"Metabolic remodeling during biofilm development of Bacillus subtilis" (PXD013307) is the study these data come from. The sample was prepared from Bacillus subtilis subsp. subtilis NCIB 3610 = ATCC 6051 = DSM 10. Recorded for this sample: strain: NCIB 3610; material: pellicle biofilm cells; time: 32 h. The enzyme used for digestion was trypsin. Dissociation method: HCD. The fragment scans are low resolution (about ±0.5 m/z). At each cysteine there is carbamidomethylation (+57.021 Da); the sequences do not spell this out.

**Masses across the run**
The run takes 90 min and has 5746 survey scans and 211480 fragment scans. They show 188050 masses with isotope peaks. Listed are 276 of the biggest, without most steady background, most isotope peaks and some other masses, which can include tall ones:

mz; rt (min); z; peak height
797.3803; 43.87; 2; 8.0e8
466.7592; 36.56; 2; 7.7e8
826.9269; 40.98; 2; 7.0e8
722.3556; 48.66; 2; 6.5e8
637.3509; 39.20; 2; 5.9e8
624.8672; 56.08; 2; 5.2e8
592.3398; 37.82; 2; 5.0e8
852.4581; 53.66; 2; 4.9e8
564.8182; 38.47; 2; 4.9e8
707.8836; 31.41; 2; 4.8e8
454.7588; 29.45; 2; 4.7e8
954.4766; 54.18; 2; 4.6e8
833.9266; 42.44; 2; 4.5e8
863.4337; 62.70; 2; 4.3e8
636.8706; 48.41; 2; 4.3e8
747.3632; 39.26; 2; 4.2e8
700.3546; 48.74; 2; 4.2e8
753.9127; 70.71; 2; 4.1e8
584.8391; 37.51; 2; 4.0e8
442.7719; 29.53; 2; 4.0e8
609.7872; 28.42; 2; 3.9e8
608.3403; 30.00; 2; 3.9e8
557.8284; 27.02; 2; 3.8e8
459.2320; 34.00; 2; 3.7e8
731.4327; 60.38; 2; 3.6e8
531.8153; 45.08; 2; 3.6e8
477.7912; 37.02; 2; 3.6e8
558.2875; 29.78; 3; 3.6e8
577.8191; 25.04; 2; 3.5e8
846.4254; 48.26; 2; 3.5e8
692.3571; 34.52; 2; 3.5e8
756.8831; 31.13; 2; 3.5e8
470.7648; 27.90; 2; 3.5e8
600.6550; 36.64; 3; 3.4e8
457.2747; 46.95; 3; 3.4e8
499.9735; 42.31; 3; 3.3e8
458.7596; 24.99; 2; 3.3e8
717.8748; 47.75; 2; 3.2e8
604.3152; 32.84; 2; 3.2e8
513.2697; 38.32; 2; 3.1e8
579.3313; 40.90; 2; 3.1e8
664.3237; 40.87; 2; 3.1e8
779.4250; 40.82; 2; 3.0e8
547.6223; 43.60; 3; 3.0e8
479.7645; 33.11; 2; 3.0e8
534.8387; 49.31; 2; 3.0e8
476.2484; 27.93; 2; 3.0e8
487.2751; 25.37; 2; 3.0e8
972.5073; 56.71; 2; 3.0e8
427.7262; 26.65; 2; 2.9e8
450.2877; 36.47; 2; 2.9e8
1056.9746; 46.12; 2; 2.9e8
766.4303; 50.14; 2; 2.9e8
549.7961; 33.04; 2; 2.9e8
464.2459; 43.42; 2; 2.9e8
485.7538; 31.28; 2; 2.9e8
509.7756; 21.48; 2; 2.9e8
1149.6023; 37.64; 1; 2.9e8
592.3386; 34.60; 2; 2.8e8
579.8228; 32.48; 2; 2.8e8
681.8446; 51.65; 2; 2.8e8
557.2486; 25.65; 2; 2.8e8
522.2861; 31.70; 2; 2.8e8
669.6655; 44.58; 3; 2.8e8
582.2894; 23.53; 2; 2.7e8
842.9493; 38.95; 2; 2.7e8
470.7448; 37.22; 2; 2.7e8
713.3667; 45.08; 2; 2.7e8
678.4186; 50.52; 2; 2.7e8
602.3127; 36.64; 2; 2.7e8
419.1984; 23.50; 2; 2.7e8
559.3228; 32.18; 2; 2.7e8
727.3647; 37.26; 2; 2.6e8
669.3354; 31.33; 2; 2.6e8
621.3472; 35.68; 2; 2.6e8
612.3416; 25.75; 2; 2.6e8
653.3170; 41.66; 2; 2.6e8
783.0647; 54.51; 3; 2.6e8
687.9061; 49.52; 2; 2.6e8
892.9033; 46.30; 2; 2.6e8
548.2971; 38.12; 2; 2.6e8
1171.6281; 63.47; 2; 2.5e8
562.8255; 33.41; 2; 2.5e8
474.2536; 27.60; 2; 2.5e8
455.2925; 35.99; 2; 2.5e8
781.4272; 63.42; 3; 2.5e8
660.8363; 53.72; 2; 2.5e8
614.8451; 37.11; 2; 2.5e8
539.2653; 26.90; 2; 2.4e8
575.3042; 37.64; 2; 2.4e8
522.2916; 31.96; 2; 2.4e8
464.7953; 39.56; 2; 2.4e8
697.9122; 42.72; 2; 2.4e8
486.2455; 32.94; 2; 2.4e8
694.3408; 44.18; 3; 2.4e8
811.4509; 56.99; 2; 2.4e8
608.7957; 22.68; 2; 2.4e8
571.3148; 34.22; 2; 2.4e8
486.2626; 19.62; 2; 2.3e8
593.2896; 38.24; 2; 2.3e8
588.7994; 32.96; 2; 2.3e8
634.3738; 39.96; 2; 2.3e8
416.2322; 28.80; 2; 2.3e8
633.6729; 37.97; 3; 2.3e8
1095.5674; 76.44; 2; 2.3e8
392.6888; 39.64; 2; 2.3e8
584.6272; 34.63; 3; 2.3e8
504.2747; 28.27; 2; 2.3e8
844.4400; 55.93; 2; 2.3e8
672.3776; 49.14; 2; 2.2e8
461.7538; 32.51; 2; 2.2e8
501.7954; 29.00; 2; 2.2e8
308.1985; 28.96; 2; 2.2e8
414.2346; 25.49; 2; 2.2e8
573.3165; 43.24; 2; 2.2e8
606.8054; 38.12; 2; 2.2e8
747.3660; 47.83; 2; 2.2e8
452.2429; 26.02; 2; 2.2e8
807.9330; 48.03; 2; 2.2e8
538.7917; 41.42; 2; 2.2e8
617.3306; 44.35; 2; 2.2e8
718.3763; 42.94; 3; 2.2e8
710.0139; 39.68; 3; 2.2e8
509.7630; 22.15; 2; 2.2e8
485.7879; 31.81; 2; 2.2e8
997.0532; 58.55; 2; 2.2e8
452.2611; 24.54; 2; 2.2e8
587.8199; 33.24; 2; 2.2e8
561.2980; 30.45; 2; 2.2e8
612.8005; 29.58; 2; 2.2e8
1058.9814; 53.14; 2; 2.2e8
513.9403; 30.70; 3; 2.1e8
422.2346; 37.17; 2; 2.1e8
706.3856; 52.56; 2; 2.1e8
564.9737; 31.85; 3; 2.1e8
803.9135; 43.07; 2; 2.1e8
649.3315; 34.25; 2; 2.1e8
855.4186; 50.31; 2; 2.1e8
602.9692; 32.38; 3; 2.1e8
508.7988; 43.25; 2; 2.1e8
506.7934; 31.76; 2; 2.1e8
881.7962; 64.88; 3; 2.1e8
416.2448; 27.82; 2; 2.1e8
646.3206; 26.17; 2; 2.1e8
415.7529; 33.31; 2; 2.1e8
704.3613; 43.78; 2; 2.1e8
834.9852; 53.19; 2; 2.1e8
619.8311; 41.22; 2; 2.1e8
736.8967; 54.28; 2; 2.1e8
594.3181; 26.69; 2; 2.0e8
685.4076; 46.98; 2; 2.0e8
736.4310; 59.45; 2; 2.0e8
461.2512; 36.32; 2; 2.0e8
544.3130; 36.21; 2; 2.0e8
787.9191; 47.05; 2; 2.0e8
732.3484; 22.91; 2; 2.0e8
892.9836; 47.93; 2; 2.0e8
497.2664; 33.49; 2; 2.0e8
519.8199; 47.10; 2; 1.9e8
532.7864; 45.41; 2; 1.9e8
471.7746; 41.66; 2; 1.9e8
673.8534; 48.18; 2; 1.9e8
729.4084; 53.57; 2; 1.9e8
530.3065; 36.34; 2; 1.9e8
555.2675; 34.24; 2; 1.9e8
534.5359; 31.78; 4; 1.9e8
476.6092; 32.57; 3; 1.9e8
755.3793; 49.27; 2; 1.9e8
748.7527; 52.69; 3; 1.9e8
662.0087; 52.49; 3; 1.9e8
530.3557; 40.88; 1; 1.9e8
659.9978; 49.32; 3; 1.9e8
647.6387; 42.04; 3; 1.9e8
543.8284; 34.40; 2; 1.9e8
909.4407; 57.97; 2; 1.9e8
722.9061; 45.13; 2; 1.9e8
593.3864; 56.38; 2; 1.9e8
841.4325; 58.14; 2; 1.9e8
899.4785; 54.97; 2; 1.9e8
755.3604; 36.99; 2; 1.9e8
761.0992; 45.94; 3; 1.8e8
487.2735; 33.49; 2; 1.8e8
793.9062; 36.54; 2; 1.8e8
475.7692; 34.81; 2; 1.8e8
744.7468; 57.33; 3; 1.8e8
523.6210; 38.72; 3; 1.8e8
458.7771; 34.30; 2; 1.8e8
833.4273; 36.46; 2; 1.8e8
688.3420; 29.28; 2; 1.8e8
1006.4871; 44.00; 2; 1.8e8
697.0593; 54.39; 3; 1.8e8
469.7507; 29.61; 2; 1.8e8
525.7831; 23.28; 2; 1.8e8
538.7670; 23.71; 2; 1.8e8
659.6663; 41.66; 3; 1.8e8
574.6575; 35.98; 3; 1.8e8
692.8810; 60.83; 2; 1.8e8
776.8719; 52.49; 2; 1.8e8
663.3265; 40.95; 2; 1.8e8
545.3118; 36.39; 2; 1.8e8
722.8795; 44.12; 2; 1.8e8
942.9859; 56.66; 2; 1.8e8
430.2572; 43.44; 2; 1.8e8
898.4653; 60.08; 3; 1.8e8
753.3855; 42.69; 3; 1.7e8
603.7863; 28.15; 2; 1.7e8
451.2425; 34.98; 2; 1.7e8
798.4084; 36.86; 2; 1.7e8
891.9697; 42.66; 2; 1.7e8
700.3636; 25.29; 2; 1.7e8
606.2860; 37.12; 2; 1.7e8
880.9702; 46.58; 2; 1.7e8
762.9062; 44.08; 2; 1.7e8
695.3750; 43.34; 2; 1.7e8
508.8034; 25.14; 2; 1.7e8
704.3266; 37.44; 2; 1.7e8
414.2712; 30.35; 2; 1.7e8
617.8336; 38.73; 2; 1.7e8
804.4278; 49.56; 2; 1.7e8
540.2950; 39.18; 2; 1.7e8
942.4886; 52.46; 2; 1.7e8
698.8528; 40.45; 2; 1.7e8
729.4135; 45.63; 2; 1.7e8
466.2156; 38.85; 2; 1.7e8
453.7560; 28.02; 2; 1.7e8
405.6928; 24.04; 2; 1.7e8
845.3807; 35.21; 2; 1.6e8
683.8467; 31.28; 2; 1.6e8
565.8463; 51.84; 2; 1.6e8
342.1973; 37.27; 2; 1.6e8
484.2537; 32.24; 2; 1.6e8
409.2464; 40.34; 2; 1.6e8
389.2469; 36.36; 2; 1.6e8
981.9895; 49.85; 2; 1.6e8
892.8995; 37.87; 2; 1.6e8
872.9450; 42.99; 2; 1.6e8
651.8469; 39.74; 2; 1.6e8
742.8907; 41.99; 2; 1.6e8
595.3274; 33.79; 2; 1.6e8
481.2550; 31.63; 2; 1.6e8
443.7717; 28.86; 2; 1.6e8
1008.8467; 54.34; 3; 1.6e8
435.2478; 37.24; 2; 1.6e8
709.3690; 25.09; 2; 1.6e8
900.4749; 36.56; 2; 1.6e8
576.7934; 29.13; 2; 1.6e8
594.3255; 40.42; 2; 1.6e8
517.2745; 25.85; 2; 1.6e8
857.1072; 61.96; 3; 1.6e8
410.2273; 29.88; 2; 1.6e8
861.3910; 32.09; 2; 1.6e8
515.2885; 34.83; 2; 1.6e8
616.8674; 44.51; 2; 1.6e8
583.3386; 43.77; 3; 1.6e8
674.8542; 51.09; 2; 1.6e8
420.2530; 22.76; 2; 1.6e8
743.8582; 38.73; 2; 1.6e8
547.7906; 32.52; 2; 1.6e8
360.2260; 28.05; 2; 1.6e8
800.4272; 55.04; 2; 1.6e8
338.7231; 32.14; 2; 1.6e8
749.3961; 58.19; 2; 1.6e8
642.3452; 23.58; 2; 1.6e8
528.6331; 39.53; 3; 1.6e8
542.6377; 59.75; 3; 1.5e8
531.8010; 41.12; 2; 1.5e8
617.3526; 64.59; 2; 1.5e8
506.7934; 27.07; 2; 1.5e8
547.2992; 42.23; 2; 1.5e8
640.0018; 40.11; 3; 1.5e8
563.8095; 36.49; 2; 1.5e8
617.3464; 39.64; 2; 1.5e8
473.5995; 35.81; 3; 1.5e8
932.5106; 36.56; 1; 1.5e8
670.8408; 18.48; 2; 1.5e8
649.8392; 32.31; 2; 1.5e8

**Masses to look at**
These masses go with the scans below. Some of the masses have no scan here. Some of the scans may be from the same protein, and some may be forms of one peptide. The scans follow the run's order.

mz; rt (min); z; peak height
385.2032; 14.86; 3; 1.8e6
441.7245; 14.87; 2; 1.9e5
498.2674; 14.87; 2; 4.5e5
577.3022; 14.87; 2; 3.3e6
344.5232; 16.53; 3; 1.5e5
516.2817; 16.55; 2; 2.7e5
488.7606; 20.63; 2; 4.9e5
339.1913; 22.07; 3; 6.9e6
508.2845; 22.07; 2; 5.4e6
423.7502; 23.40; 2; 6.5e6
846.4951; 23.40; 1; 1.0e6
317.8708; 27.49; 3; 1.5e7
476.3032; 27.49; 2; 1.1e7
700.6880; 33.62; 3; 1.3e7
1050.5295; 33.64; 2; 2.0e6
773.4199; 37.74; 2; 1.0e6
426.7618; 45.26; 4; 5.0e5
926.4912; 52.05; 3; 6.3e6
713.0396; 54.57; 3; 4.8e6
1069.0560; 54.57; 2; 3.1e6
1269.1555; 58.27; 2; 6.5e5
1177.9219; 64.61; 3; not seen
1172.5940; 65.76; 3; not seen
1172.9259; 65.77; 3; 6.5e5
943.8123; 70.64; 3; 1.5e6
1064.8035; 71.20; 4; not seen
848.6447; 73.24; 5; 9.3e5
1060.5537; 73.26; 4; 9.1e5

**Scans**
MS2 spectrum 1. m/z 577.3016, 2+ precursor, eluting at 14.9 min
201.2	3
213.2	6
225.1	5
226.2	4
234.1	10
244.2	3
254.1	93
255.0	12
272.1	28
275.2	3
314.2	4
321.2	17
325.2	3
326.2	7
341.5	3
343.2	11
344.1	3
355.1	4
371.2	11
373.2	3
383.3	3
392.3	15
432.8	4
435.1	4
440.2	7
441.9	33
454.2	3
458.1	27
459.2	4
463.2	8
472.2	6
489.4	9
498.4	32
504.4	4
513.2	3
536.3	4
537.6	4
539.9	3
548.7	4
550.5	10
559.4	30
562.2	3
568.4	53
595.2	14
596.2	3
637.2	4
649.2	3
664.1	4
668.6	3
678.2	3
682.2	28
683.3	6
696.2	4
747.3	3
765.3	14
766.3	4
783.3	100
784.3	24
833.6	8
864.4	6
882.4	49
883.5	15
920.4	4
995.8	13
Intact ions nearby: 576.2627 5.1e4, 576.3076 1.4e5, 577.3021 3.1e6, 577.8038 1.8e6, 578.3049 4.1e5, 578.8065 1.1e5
Annotated peaks: 783.3 is y7, 254.1 is b3-H2O, 568.4 is parent-H2O²⁺, 882.4 is y8, 441.9 is y8²⁺, 498.4 is y9²⁺, 559.4 is b6, 272.1 is b3, 682.2 is y6, 458.1 is y4, 784.3 is y7 M+1, 321.2 is y3, 392.3 is y7²⁺, 883.5 is y8 M+1, 595.2 is y5, 765.3 is y7-H2O, 343.2 is a4, 371.2 is b4, 234.1 is y2, 489.4 is y9-H2O²⁺, 440.2 is y4-H2O, 864.4 is y8-H2O, 683.3 is y6 M+1, 472.2 is b5, 696.2 is b7, 920.4 is b9, 459.2 is y4 M+1, 678.2 is b7-H2O, 454.2 is b5-H2O, 596.2 is y5 M+1, 244.2 is a3
ID: GTLVTSHHSSK, 99%
Protein: Aspartokinase 1 (dapG, Q04795)

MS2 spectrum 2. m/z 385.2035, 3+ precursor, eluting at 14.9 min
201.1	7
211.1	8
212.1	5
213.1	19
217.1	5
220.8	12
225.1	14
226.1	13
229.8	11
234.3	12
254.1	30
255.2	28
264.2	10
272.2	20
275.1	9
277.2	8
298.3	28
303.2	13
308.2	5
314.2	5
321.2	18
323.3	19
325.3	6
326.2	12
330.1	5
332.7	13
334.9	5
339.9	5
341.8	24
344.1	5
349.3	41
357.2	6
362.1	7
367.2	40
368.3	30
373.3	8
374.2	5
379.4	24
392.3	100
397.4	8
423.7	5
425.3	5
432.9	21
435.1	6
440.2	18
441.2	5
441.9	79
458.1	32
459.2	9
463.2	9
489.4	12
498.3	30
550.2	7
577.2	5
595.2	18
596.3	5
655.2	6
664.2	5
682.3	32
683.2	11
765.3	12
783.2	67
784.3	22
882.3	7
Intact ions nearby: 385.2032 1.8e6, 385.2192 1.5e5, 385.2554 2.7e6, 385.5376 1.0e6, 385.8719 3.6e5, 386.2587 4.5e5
The same neutral mass as scan 1, at another charge and at about the same time. The peaks in common include scan 1's y4, y5, y6, y7, y7²⁺, y8, y8²⁺ and y9²⁺.
Annotated peaks: 392.3 is y7²⁺, 441.9 is y8²⁺, 783.2 is y7, 682.3 is y6, 458.1 is y4, 498.3 is y9²⁺, 254.1 is b3-H2O, 298.3 is y5²⁺, 341.8 is y6²⁺, 379.4 is parent-H2O³⁺, 784.3 is y7 M+1, 432.9 is y8-H2O²⁺, 272.2 is b3, 595.2 is y5, 440.2 is y4-H2O, 321.2 is y3, 303.2 is y3-H2O, 332.7 is y9³⁺ or y6-H2O²⁺, 489.4 is y9-H2O²⁺, 234.3 is y2, 683.2 is y6 M+1, 229.8 is y4²⁺, 459.2 is y4 M+1, 882.3 is y8, 596.3 is y5 M+1, 217.1 is y2-NH3
ID: GTLVTSHHSSK, 99%
Protein: Aspartokinase 1 (dapG, Q04795)

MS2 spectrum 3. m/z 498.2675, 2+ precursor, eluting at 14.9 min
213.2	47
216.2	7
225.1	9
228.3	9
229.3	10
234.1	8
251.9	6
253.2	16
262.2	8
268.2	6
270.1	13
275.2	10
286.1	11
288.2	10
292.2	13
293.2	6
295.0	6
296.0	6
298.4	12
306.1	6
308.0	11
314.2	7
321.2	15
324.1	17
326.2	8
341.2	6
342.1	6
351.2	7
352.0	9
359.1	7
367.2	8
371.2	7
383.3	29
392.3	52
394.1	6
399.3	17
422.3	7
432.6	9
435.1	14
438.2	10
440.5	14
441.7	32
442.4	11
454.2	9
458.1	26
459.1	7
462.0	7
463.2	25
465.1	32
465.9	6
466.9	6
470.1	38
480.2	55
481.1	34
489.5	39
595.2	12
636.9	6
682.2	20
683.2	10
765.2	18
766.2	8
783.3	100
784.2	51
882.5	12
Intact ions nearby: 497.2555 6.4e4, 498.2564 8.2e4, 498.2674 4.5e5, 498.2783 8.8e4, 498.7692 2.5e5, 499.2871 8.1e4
Compared with scan 1, the neutral mass is about 158.07 Da lighter. The two peak together, so the shorter may have broken off the longer in the ion source. Shared peaks include that scan's y2, y3, y4, y5, y6, y7, y7²⁺ and y8²⁺. Shifted by that mass: scan 1's b4 to 213.2 (b2 here), b5 to 314.2 (b3 here).
Annotated peaks: 783.3 is y7, 392.3 is y7²⁺, 784.2 is y7 M+1, 213.2 is b2, 489.5 is parent-H2O²⁺, 441.7 is y8²⁺, 458.1 is y4, 682.2 is y6, 321.2 is y3, 595.2 is y5, 286.1 is a3, 683.2 is y6 M+1, 234.1 is y2, 314.2 is b3, 459.1 is y4 M+1
ID: LVTSHHSSK, 99%
Protein: Aspartokinase 1 (dapG, Q04795)

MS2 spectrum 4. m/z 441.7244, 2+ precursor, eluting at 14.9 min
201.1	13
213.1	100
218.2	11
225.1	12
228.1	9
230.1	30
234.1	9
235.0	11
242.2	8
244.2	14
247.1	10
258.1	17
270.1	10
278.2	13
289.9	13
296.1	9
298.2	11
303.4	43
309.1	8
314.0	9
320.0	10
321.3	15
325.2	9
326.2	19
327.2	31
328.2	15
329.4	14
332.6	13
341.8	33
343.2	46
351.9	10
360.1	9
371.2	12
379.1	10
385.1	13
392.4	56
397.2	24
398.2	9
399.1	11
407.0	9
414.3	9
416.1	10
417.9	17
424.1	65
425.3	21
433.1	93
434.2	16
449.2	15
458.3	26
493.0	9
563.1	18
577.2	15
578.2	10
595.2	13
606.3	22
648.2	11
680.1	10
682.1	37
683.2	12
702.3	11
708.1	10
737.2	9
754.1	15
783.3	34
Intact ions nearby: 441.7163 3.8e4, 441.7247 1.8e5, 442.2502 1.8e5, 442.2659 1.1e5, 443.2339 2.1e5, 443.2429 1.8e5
Against scan 3, the neutral mass is about 113.09 Da lighter. The peaks in common include scan 3's y2, y3, y4, y5, y6, y7 and y7²⁺. Shifted by that mass: that scan's b3 to 201.1 (b2 here).
Annotated peaks: 213.1 is b4²⁺, 433.1 is parent-H2O²⁺, 392.4 is y7²⁺, 682.1 is y6, 783.3 is y7, 341.8 is y6²⁺, 230.1 is y4²⁺, 458.3 is y4, 321.3 is y3, 595.2 is y5, 201.1 is b2, 683.2 is y6 M+1, 234.1 is y2
ID: VTSHHSSK, 85%
Protein: Aspartokinase 1 (dapG, Q04795)

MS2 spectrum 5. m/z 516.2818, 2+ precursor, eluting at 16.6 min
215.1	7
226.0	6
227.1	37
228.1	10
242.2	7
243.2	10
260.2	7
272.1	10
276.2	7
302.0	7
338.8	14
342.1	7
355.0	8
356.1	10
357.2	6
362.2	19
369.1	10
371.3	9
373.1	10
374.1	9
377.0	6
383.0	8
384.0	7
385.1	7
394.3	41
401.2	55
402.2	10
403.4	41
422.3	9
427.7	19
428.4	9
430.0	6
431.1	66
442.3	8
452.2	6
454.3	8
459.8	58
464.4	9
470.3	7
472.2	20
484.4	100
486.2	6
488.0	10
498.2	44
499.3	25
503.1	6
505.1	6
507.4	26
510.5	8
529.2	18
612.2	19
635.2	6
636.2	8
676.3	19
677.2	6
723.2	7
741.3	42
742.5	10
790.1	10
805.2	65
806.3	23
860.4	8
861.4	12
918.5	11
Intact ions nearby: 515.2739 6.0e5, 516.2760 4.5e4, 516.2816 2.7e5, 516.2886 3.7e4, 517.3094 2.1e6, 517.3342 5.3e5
Annotated peaks: 805.2 is y6, 459.8 is y7²⁺, 401.2 is y3, 403.4 is y6²⁺, 227.1 is b2, 507.4 is parent-H2O²⁺, 806.3 is y6 M+1, 676.3 is y5, 529.2 is y4, 338.8 is y5²⁺, 918.5 is y7, 402.2 is y3 M+1, 356.1 is b3, 503.1 is b4, 677.2 is y5 M+1
ID: IIEM[Oxidation]KPER, 98%
Protein: Aspartokinase 1 (dapG, Q04795)

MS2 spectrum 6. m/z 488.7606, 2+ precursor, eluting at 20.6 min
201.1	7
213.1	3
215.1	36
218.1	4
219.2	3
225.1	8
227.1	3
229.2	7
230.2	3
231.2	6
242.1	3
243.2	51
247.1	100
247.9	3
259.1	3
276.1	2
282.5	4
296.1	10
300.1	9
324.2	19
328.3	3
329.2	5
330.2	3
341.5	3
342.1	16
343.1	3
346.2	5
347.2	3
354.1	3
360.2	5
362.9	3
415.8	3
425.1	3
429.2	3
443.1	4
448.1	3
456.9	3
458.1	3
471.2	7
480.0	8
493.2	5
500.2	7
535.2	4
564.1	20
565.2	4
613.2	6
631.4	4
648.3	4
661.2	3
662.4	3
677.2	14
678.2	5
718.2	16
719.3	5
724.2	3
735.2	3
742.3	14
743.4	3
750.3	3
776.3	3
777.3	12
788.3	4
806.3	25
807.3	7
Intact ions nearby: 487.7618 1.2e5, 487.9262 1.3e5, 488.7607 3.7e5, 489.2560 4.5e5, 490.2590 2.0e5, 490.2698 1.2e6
Annotated peaks: 247.1 is y4²⁺, 806.3 is y7, 564.1 is y5, 677.2 is y6, 742.3 is b7-NH3, 300.1 is b3, 807.3 is y7 M+1, 613.2 is b6-H2O, 493.2 is y4, 678.2 is y6 M+1, 346.2 is y3, 788.3 is y7-H2O, 565.2 is y5 M+1, 218.1 is y2, 743.4 is b7-NH3 M+1
ID: AVEIAM[Oxidation]QAK, 99%
Protein: Aspartokinase 1 (dapG, Q04795)

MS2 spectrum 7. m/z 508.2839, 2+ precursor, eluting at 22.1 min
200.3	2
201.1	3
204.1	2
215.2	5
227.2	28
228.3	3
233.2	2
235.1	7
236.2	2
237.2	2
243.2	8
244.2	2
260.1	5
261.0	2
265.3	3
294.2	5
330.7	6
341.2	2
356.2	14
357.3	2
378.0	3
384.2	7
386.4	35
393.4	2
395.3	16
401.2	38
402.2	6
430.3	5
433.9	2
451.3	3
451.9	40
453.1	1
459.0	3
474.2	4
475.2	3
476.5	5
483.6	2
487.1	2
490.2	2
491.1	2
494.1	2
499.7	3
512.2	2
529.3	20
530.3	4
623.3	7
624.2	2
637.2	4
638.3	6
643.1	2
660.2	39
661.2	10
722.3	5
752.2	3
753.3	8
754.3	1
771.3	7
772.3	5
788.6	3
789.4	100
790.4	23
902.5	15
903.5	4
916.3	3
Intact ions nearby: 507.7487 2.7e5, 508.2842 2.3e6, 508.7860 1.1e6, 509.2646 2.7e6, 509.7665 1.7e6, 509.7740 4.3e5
Against scan 5, this peptide measures about 16.00 Da lighter. The peaks in common include that scan's b2, b3, y3 and y4. Moved by the same mass, divided by the ion's charge: that scan's y5 to 660.2, y5²⁺ to 330.7, y6 to 789.4, y6²⁺ to 395.3, y7 to 902.5.
Annotated peaks: 789.4 is y6, 451.9 is y7²⁺, 660.2 is y5, 401.2 is y3, 386.4 is y6-H2O²⁺, 227.2 is b2, 790.4 is y6 M+1, 529.3 is y4, 395.3 is y6²⁺, 902.5 is y7, 356.2 is b3, 661.2 is y5 M+1, 384.2 is y3-NH3, 771.3 is y6-H2O, 402.2 is y3 M+1, 330.7 is y5²⁺, 903.5 is y7 M+1, 530.3 is y4 M+1, 357.3 is b3 M+1
ID: IIEMKPER, 99%
Protein: Aspartokinase 1 (dapG, Q04795)

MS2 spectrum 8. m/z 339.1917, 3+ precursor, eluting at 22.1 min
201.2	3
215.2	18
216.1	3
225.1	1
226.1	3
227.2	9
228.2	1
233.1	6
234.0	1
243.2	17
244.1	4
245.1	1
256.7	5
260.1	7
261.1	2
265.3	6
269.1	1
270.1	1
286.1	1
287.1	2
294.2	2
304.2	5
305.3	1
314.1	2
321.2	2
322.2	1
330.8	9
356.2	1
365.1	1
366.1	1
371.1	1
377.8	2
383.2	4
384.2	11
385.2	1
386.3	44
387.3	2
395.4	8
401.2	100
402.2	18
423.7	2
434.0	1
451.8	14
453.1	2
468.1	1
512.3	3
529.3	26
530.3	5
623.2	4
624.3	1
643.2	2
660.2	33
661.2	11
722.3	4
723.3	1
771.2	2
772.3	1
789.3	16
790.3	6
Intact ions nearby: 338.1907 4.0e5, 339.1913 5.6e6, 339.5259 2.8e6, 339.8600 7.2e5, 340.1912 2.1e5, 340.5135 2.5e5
Same neutral mass as scan 7, in a different charge state and at about the same time. Shared peaks include scan 7's b2, y3, y4, y5, y5²⁺, y6, y6²⁺ and y7²⁺.
Annotated peaks: 401.2 is y3, 386.3 is y6-H2O²⁺, 660.2 is y5, 529.3 is y4, 402.2 is y3 M+1, 789.3 is y6, 451.8 is y7²⁺, 384.2 is y3-NH3, 661.2 is y5 M+1, 330.8 is y5²⁺, 227.2 is b2, 395.4 is y6²⁺, 265.3 is y4²⁺, 790.3 is y6 M+1, 530.3 is y4 M+1, 304.2 is y2, 383.2 is y3-H2O, 201.2 is y3²⁺, 512.3 is y4-NH3, 385.2 is y3-NH3 M+1
ID: IIEMKPER, 99%
Protein: Aspartokinase 1 (dapG, Q04795)

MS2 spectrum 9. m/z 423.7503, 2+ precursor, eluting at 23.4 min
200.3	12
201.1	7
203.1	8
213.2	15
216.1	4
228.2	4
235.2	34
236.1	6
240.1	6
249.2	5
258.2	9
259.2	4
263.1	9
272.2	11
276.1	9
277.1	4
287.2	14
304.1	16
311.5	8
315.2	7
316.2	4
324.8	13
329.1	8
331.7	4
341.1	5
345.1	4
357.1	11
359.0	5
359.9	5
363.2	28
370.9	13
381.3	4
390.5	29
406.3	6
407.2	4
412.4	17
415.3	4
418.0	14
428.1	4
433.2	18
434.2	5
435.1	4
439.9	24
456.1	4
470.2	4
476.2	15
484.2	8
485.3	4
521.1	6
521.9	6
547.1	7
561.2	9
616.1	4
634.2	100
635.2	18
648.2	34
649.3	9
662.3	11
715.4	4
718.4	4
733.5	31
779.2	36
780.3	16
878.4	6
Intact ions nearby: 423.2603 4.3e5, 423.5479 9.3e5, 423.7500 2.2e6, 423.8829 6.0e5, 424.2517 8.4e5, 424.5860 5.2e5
Annotated peaks: 634.2 is y6, 733.5 is y7, 363.2 is y3, 635.2 is y6 M+1, 213.2 is b2, 476.2 is y4, 272.2 is a3, 258.2 is y2-H2O, 276.1 is y2, 484.2 is b5, 547.1 is y5, 715.4 is y7-H2O, 345.1 is y3-H2O
ID: IVSALSEK, 99%
Protein: Aspartokinase 1 (dapG, Q04795)

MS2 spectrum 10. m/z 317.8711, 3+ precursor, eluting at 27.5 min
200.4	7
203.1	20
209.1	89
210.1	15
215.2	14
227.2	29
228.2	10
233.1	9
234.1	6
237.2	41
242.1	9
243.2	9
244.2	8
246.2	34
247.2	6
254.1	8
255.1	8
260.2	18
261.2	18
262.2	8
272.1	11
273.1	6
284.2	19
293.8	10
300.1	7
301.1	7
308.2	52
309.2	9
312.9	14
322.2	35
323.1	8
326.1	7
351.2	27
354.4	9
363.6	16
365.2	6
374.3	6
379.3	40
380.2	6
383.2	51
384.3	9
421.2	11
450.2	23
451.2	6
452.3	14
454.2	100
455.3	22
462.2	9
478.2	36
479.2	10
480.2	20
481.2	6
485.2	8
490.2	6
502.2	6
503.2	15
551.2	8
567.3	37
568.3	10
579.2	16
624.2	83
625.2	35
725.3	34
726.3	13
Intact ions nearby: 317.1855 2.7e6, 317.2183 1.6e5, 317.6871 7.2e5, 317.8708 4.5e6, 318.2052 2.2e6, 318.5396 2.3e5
Annotated peaks: 454.2 is y4, 209.1 is b2-H2O or y6³⁺, 624.2 is y6, 383.2 is y3, 567.3 is y5, 625.2 is y6 M+1, 246.2 is y2, 725.3 is y7, 227.2 is b2, 455.3 is y4 M+1, 284.2 is y5²⁺, 312.9 is y6²⁺, 726.3 is y7 M+1, 568.3 is y5 M+1, 384.3 is y3 M+1, 300.1 is a3, 365.2 is y3-H2O
ID: LITGIAHVK, 99%
Protein: Aspartokinase 1 (dapG, Q04795)

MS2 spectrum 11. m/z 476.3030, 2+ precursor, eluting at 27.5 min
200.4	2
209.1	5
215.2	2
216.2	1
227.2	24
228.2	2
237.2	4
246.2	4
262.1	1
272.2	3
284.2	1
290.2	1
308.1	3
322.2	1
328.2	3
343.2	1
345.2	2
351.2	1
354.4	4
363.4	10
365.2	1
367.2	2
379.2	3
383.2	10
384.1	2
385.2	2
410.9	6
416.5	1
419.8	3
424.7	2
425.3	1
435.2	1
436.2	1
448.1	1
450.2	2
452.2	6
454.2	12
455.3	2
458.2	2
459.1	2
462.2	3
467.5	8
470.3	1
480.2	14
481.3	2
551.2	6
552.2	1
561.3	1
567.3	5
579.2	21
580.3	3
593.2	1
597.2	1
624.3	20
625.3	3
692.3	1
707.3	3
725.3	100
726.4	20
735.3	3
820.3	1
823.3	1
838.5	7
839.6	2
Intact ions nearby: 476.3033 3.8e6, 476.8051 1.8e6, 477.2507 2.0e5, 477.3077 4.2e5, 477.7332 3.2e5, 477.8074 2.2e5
Same neutral mass as scan 10, in a different charge state and at about the same time. The peaks in common include that scan's b2, y2, y3, y4, y5, y6 and y7.
Annotated peaks: 725.3 is y7, 227.2 is b2, 624.3 is y6, 726.4 is y7 M+1, 480.2 is b5-H2O, 454.2 is y4, 383.2 is y3, 363.4 is y7²⁺, 838.5 is y8, 551.2 is b6-H2O, 567.3 is y5, 209.1 is b2-H2O, 246.2 is y2, 707.3 is y7-H2O, 328.2 is b3, 419.8 is y8²⁺, 625.3 is y6 M+1, 839.6 is y8 M+1, 455.3 is y4 M+1, 481.3 is b5-H2O M+1, 384.1 is y3 M+1, 552.2 is b6-H2O M+1
ID: LITGIAHVK, 99%
Protein: Aspartokinase 1 (dapG, Q04795)

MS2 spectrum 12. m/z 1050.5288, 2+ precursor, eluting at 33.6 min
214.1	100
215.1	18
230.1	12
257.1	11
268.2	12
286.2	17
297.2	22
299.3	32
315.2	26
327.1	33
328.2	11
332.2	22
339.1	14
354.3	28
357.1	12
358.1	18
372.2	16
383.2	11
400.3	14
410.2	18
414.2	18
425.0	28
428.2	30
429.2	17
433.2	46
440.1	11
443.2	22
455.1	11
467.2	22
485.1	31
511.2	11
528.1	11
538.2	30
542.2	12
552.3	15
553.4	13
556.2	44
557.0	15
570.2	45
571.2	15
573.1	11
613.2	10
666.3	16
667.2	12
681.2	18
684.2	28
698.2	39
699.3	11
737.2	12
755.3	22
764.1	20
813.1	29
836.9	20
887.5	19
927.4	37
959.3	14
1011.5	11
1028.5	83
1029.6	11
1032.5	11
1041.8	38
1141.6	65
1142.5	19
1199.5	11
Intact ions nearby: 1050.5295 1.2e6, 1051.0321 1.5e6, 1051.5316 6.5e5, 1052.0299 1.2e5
Annotated peaks: 214.1 is b3, 1028.5 is y9, 1141.6 is y10, 433.2 is y4, 570.2 is y5, 556.2 is b7, 698.2 is y6, 1041.8 is parent-H2O²⁺, 927.4 is y8, 327.1 is b4, 485.1 is b6, 538.2 is b7-H2O, 428.2 is b5, 813.1 is y7, 684.2 is b8, 315.2 is y3-NH3, 467.2 is b6-H2O, 332.2 is y3, 755.3 is b9, 836.9 is y16²⁺, 1142.5 is y10 M+1, 887.5 is y17²⁺, 681.2 is y6-NH3, 410.2 is b5-H2O, 666.3 is b8-H2O, 557.0 is b7 M+1, 571.2 is y5 M+1, 552.3 is y5-H2O, 959.3 is b11, 400.3 is a5, 737.2 is b9-H2O, 1029.6 is y9 M+1, 699.3 is y6 M+1
ID: AAALTGAQAGFLTNDQHTNAK, 99%
Protein: Aspartokinase 1 (dapG, Q04795)

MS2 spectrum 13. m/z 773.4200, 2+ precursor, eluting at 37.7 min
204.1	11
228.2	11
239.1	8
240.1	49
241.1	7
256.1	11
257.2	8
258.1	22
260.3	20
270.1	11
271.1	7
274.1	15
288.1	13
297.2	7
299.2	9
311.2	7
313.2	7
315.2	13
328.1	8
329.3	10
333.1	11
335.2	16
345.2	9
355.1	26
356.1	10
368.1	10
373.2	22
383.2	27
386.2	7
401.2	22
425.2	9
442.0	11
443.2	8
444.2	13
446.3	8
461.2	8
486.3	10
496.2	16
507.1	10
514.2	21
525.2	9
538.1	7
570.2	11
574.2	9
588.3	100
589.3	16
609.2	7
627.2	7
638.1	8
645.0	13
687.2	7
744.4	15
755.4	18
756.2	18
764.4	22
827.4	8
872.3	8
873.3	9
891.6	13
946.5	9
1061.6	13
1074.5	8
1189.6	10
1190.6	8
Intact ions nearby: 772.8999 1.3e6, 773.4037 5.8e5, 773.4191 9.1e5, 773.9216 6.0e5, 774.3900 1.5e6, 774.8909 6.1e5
Annotated peaks: 588.3 is y6, 240.1 is b3-H2O, 764.4 is parent-H2O²⁺, 258.1 is b3, 514.2 is a7, 335.2 is y3, 589.3 is y6 M+1, 744.4 is y8, 645.0 is y14²⁺, 1061.6 is y11, 329.3 is a4, 1189.6 is y13, 446.3 is y9²⁺, 1190.6 is y13 M+1, 386.2 is a5, 687.2 is y7
ID: VSAVGAGIM[Oxidation]GVPGVTSK, 99%
Protein: Aspartokinase 1 (dapG, Q04795)

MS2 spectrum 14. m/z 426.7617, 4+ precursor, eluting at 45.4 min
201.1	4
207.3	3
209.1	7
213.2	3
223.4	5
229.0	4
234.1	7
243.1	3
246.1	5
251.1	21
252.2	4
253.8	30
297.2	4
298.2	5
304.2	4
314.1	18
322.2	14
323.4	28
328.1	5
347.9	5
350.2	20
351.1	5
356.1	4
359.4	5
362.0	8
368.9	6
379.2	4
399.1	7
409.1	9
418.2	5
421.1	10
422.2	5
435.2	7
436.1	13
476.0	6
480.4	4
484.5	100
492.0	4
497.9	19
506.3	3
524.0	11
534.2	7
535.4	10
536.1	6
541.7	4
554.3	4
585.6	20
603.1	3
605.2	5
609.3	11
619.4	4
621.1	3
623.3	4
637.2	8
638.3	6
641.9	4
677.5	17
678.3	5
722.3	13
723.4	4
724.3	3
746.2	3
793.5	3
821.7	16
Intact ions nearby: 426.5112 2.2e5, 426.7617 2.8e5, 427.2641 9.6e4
Annotated peaks: no assignments
ID: no reliable match

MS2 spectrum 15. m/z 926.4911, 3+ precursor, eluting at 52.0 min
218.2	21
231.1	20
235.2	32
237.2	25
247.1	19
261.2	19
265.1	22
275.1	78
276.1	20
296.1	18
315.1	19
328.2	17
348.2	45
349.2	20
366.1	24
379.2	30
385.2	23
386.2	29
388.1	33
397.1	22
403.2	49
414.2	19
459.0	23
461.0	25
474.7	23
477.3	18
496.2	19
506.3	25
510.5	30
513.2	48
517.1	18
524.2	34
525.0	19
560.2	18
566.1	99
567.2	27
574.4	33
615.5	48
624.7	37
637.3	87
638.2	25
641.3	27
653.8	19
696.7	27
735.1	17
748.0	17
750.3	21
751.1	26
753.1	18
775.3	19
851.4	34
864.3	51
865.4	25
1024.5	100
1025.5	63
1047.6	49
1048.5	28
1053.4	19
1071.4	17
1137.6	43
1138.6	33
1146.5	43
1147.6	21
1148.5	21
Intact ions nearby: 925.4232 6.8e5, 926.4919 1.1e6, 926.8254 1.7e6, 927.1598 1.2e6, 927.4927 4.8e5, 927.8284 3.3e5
Annotated peaks: 1024.5 is y9, 566.1 is y5, 637.3 is y6, 275.1 is y3, 1025.5 is y9 M+1, 864.3 is y8, 1047.6 is b10, 403.2 is y4, 615.5 is b12-H2O²⁺, 513.2 is b5, 1146.5 is b11, 1137.6 is y10, 624.7 is b12²⁺, 524.2 is b10²⁺, 851.4 is b8, 1138.6 is y10 M+1, 1048.5 is b10 M+1, 641.3 is b6, 567.2 is y5 M+1, 865.4 is y8 M+1, 638.2 is y6 M+1, 474.7 is b9²⁺, 385.2 is y4-H2O, 750.3 is y7, 218.2 is y2, 1147.6 is b11 M+1, 496.2 is b5-NH3, 414.2 is a4, 328.2 is b3
ID: VVENAKPLPVVTYTEICNLAYQGAK, 99%
Protein: Aspartokinase 1 (dapG, Q04795)

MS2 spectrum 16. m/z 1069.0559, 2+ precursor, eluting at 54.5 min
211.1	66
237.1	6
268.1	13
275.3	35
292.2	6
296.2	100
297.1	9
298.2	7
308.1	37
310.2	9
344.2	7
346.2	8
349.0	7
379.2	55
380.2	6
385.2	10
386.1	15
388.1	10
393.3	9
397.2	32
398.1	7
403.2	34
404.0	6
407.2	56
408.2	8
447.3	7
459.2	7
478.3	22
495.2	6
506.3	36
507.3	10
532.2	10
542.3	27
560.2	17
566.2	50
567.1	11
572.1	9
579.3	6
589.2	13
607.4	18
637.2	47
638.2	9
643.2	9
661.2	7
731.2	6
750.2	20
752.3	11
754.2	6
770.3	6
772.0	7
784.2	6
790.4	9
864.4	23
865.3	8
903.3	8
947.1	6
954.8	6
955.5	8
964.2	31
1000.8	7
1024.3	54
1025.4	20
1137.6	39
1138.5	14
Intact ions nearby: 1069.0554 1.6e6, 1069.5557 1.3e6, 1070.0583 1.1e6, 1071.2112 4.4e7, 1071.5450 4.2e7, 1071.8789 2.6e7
Against scan 15, this peptide measures about 640.35 Da lighter. The peaks in common include that scan's y3, y4, y5, y6, y7, y8, y9 and y10. Shifted by that mass: that scan's b8 to 211.1 (b2 here), b10 to 407.2 (b4 here), b11 to 506.3 (b5 here).
Annotated peaks: 211.1 is b2, 407.2 is b4, 379.2 is a4, 1024.3 is y9, 566.2 is y5, 637.2 is y6, 1137.6 is y10, 308.1 is b3, 506.3 is b5, 275.3 is y3, 403.2 is y4, 964.2 is y17²⁺, 864.4 is y8, 478.3 is a5, 1025.4 is y9 M+1, 750.2 is y7, 607.4 is b6, 386.1 is y4-NH3, 1138.5 is y10 M+1, 589.2 is b6-H2O, 567.1 is y5 M+1, 752.3 is b7-H2O, 385.2 is y4-H2O, 507.3 is b5 M+1, 638.2 is y6 M+1, 408.2 is b4 M+1, 865.3 is y8 M+1, 579.3 is a6, 770.3 is b7, 404.0 is y4 M+1
ID: PLPVVTYTEICNLAYQGAK, 99%
Protein: Aspartokinase 1 (dapG, Q04795)

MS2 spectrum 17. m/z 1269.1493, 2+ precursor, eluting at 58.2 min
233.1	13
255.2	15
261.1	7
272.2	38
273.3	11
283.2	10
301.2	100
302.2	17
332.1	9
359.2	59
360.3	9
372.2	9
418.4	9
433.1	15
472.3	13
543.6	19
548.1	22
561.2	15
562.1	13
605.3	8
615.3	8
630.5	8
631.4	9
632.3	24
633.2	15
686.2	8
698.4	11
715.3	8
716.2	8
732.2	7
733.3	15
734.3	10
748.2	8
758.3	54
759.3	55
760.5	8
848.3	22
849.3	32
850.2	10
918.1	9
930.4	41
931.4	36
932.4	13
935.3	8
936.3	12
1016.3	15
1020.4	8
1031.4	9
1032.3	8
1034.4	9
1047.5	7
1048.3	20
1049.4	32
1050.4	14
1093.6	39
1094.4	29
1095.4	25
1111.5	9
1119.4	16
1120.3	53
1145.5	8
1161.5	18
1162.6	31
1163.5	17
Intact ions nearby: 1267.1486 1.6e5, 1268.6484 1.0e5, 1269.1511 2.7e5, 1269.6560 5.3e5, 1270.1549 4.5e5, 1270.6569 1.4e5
Annotated peaks: 301.2 is b3, 359.2 is y3, 758.3 is y7, 930.4 is y9, 1093.6 is y10, 272.2 is y2, 1094.4 is y10 M+1, 632.3 is b6, 848.3 is b8, 1048.3 is b10, 1161.5 is b11, 561.2 is b5, 733.3 is b7, 255.2 is y2-NH3, 472.3 is y4, 283.2 is b3-H2O, 360.3 is y3 M+1, 1031.4 is b10-NH3, 715.3 is b7-H2O, 615.3 is b6-NH3, 1020.4 is a10, 935.3 is b9, 630.5 is y6
ID: KGDPYATDSLLGLLYGDQSAISPR, 99%
Protein: Aspartokinase 1 (dapG, Q04795)

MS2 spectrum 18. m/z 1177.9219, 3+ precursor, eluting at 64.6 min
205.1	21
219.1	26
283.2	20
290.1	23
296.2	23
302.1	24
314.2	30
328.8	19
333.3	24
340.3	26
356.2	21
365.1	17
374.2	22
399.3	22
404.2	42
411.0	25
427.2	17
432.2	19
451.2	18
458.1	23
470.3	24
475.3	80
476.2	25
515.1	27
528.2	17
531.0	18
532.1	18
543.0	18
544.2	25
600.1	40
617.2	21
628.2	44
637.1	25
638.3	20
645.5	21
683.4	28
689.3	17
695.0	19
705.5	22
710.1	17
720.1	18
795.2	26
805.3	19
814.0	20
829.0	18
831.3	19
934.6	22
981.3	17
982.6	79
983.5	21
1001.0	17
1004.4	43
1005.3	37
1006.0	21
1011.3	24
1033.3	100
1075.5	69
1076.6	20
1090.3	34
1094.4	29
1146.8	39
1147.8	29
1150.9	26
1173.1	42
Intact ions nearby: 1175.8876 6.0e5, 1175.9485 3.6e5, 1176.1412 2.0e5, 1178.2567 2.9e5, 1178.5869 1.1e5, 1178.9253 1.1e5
Annotated peaks: 1033.3 is y19²⁺, 475.3 is y4, 982.6 is y18²⁺, 1075.5 is y10, 1004.4 is y9, 404.2 is b4, 1146.8 is y21²⁺, 515.1 is b6-NH3, 219.1 is b2, 476.2 is y4 M+1, 290.1 is b3, 374.2 is y3, 356.2 is y3-H2O, 638.3 is y12²⁺, 1076.6 is y10 M+1, 689.3 is y19³⁺
ID: AM[Oxidation]ANAGISVDFFNITPSEIVYTVAGNKTETAQR, 99%
Protein: Aspartokinase 1 (dapG, Q04795)

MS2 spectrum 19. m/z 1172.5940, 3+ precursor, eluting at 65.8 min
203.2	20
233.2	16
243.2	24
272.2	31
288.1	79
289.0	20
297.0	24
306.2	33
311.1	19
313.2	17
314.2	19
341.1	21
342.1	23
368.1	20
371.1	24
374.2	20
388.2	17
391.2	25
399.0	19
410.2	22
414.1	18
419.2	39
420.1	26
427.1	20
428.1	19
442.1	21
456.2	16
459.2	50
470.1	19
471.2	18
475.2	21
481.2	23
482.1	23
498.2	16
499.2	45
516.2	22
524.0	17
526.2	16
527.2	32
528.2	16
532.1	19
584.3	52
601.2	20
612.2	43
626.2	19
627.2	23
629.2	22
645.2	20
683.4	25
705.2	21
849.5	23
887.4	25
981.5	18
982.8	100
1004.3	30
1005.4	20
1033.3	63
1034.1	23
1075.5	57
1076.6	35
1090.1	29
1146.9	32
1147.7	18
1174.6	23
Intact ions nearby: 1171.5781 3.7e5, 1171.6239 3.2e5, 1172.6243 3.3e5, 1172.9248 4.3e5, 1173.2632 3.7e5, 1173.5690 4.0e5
Compared with scan 18, this peptide measures about 15.98 Da lighter. The peaks in common include scan 18's y3, y4, y9, y10, y18²⁺, y19²⁺ and y21²⁺. Moved by the same mass: that scan's b2 to 203.2, b4 to 388.2.
Annotated peaks: 982.8 is y18²⁺, 1033.3 is y19²⁺, 1075.5 is y10, 459.2 is b5, 499.2 is b6-NH3, 1076.6 is y10 M+1, 1146.9 is y21²⁺, 1004.3 is y9, 371.1 is b4-NH3, 1174.6 is y11, 629.2 is b7, 516.2 is b6, 705.2 is y6, 475.2 is y4, 442.1 is b5-NH3, 1005.4 is y9 M+1, 374.2 is y3, 203.2 is b2, 388.2 is b4, 498.2 is b6-H2O
ID: AMANAGISVDFFNITPSEIVYTVAGNKTETAQR, 90%
Protein: Aspartokinase 1 (dapG, Q04795)

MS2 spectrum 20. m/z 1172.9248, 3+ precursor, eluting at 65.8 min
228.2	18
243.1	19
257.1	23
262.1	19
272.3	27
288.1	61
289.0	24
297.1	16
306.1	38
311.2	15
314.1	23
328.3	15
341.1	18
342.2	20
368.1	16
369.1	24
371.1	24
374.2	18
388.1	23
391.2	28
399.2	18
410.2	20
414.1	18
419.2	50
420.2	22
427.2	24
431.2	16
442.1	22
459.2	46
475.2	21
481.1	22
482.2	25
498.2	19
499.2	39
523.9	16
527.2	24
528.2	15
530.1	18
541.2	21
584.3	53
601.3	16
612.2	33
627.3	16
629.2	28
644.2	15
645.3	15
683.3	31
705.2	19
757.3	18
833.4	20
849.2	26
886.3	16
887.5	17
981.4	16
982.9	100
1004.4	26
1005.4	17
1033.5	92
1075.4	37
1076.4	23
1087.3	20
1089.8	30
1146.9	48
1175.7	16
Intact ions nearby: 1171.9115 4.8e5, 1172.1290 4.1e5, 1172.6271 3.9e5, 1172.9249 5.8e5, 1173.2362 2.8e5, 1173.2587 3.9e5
Annotated peaks: 982.9 is y18²⁺, 1033.5 is y19²⁺, 1146.9 is y21²⁺, 459.2 is b5, 499.2 is b6-NH3, 1075.4 is y10, 612.2 is b7-NH3, 1089.8 is y20²⁺, 629.2 is b7, 1004.4 is y9, 371.1 is b4-NH3, 388.1 is b4, 1076.4 is y10 M+1, 442.1 is b5-NH3, 475.2 is y4, 833.4 is y7, 705.2 is y6, 498.2 is b6-H2O, 374.2 is y3, 1005.4 is y9 M+1
ID: AMANAGISVDFFNITPSEIVYTVAGNKTETAQR via the M+1 peak, 60%; or AMANAGISVDFFNITPSEIVYTVAGN[Deamidated]KTETAQR, 25%
The 1 Da shift has two readings: isotope or deamidation.
Protein: Aspartokinase 1 (dapG, Q04795)

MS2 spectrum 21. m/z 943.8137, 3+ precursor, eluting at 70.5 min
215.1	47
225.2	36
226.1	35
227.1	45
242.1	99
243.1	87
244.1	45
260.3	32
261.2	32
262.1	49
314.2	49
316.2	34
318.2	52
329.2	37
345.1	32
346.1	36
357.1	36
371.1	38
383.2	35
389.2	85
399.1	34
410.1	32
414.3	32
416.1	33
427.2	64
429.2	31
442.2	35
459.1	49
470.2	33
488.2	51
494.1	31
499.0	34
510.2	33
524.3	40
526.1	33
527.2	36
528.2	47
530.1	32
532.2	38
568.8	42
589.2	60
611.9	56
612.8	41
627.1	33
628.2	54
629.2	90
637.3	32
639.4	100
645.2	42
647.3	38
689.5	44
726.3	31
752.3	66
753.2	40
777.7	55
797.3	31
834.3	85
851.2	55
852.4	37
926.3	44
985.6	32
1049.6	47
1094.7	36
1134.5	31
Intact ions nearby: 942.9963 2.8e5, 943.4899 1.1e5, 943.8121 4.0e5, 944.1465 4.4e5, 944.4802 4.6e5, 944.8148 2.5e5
Against scan 19, the neutral mass is about 686.34 Da lighter. The peaks in common include that scan's b5 and b7. Moved by the same mass: that scan's y9 to 318.2 (y3 here), y10 to 389.2 (y4 here), y11 to 488.2 (y5 here).
Annotated peaks: 629.2 is b7, 389.2 is y4, 752.3 is y7, 589.2 is y6, 318.2 is y3, 488.2 is y5, 459.1 is b5, 753.2 is y7 M+1, 371.1 is y4-H2O, 470.2 is y5-H2O, 726.3 is b14²⁺
ID: AMANAGISVDFFNITPSEIVYTVAGNK, 90%
Protein: Aspartokinase 1 (dapG, Q04795)

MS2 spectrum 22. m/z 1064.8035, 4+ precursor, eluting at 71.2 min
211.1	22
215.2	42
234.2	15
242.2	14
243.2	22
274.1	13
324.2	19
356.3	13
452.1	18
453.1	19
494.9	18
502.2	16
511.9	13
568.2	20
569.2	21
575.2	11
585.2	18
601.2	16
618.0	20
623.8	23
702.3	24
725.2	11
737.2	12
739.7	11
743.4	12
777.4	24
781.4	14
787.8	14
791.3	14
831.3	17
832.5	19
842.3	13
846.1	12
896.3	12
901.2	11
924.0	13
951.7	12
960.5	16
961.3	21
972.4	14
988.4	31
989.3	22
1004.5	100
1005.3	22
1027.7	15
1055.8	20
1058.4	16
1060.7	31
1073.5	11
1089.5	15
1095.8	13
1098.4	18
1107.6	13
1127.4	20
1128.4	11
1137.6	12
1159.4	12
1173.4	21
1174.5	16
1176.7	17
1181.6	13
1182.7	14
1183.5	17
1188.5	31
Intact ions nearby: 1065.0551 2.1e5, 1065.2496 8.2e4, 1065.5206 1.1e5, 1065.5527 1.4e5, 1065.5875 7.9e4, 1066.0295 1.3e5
Annotated peaks: 215.2 is a2, 988.4 is y8, 777.4 is y14²⁺, 243.2 is b2, 989.3 is y8 M+1, 453.1 is b4, 494.9 is y8²⁺, 1058.4 is y19²⁺, 234.2 is y2, 781.4 is b7
ID: EIPILQSADSHTTIWVLVHEADM[Oxidation]VPAVNALHEVFELSK via the M+1 peak, 50%
Protein: Aspartokinase 1 (dapG, Q04795), if the peptide is right

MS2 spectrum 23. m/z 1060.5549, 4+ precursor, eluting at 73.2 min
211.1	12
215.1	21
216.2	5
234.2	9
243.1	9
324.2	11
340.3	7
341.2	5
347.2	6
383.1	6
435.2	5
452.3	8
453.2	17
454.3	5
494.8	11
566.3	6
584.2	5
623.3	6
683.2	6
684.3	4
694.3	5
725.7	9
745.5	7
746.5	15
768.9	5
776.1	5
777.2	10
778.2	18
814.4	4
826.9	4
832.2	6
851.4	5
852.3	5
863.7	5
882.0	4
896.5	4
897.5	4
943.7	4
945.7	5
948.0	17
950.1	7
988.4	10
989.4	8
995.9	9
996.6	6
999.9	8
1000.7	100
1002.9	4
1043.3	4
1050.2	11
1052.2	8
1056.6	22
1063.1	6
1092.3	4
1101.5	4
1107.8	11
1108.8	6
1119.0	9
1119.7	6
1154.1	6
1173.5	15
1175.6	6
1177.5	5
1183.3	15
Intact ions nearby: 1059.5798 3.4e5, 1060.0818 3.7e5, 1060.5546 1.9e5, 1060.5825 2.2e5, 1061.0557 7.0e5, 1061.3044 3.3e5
Annotated peaks: 215.1 is a2, 453.2 is b4, 1173.5 is b11-H2O or b32³⁺, 1050.2 is y19²⁺, 494.8 is y8²⁺, 988.4 is y8, 234.2 is y2, 243.1 is b2, 1119.0 is y20²⁺, 989.4 is y8 M+1, 340.3 is b3, 623.3 is y5, 347.2 is y3, 566.3 is b5, 454.3 is b4 M+1, 851.4 is y7, 435.2 is b4-H2O, 694.3 is b6, 826.9 is y15²⁺, 1101.5 is y9
ID: EIPILQSADSHTTIWVLVHEADMVPAVNALHEVFELSK, 99%
Protein: Aspartokinase 1 (dapG, Q04795)

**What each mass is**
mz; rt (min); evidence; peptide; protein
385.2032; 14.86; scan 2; GTLVTSHHSSK; dapG
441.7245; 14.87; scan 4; VTSHHSSK; dapG
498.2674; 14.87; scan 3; LVTSHHSSK; dapG
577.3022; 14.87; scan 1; GTLVTSHHSSK; dapG
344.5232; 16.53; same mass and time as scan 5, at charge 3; IIEM[Oxidation]KPER; dapG
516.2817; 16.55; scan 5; IIEM[Oxidation]KPER; dapG
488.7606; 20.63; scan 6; AVEIAM[Oxidation]QAK; dapG
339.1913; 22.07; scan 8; IIEMKPER; dapG
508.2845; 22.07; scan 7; IIEMKPER; dapG
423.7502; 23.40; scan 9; IVSALSEK; dapG
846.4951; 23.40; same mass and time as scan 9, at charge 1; IVSALSEK; dapG
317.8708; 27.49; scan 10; LITGIAHVK; dapG
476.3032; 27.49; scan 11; LITGIAHVK; dapG
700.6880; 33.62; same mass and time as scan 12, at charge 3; AAALTGAQAGFLTNDQHTNAK; dapG
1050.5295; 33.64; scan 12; AAALTGAQAGFLTNDQHTNAK; dapG
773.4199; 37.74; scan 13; VSAVGAGIM[Oxidation]GVPGVTSK; dapG
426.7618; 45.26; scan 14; unknown; -
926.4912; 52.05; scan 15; VVENAKPLPVVTYTEICNLAYQGAK; dapG
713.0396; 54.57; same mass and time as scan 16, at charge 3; PLPVVTYTEICNLAYQGAK; dapG
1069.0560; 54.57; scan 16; PLPVVTYTEICNLAYQGAK; dapG
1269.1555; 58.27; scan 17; KGDPYATDSLLGLLYGDQSAISPR; dapG
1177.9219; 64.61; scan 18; AM[Oxidation]ANAGISVDFFNITPSEIVYTVAGNKTETAQR; dapG
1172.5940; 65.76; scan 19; AMANAGISVDFFNITPSEIVYTVAGNKTETAQR; dapG
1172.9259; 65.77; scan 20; AMANAGISVDFFNITPSEIVYTVAGNKTETAQR via the M+1 peak (uncertain); dapG
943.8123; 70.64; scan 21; AMANAGISVDFFNITPSEIVYTVAGNK; dapG
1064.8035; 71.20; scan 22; EIPILQSADSHTTIWVLVHEADM[Oxidation]VPAVNALHEVFELSK via the M+1 peak (uncertain); dapG, if the peptide is right
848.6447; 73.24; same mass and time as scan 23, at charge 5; EIPILQSADSHTTIWVLVHEADMVPAVNALHEVFELSK; dapG
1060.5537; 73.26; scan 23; EIPILQSADSHTTIWVLVHEADMVPAVNALHEVFELSK; dapG

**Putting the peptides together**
- Scans 1, 2, 3, 4, 5, 6, 7, 8, 9, 10, 11, 12, 13, 15, 16, 17, 18, 19, 20, 21 and 23: 15 peptides of Aspartokinase 1 (dapG, Q04795). These scans cover residues 46-69, 97-125, 190-214, 220-228, 242-252, 261-269, 292-324 and 342-404 of its 404 residues. Scan 22 may belong here too.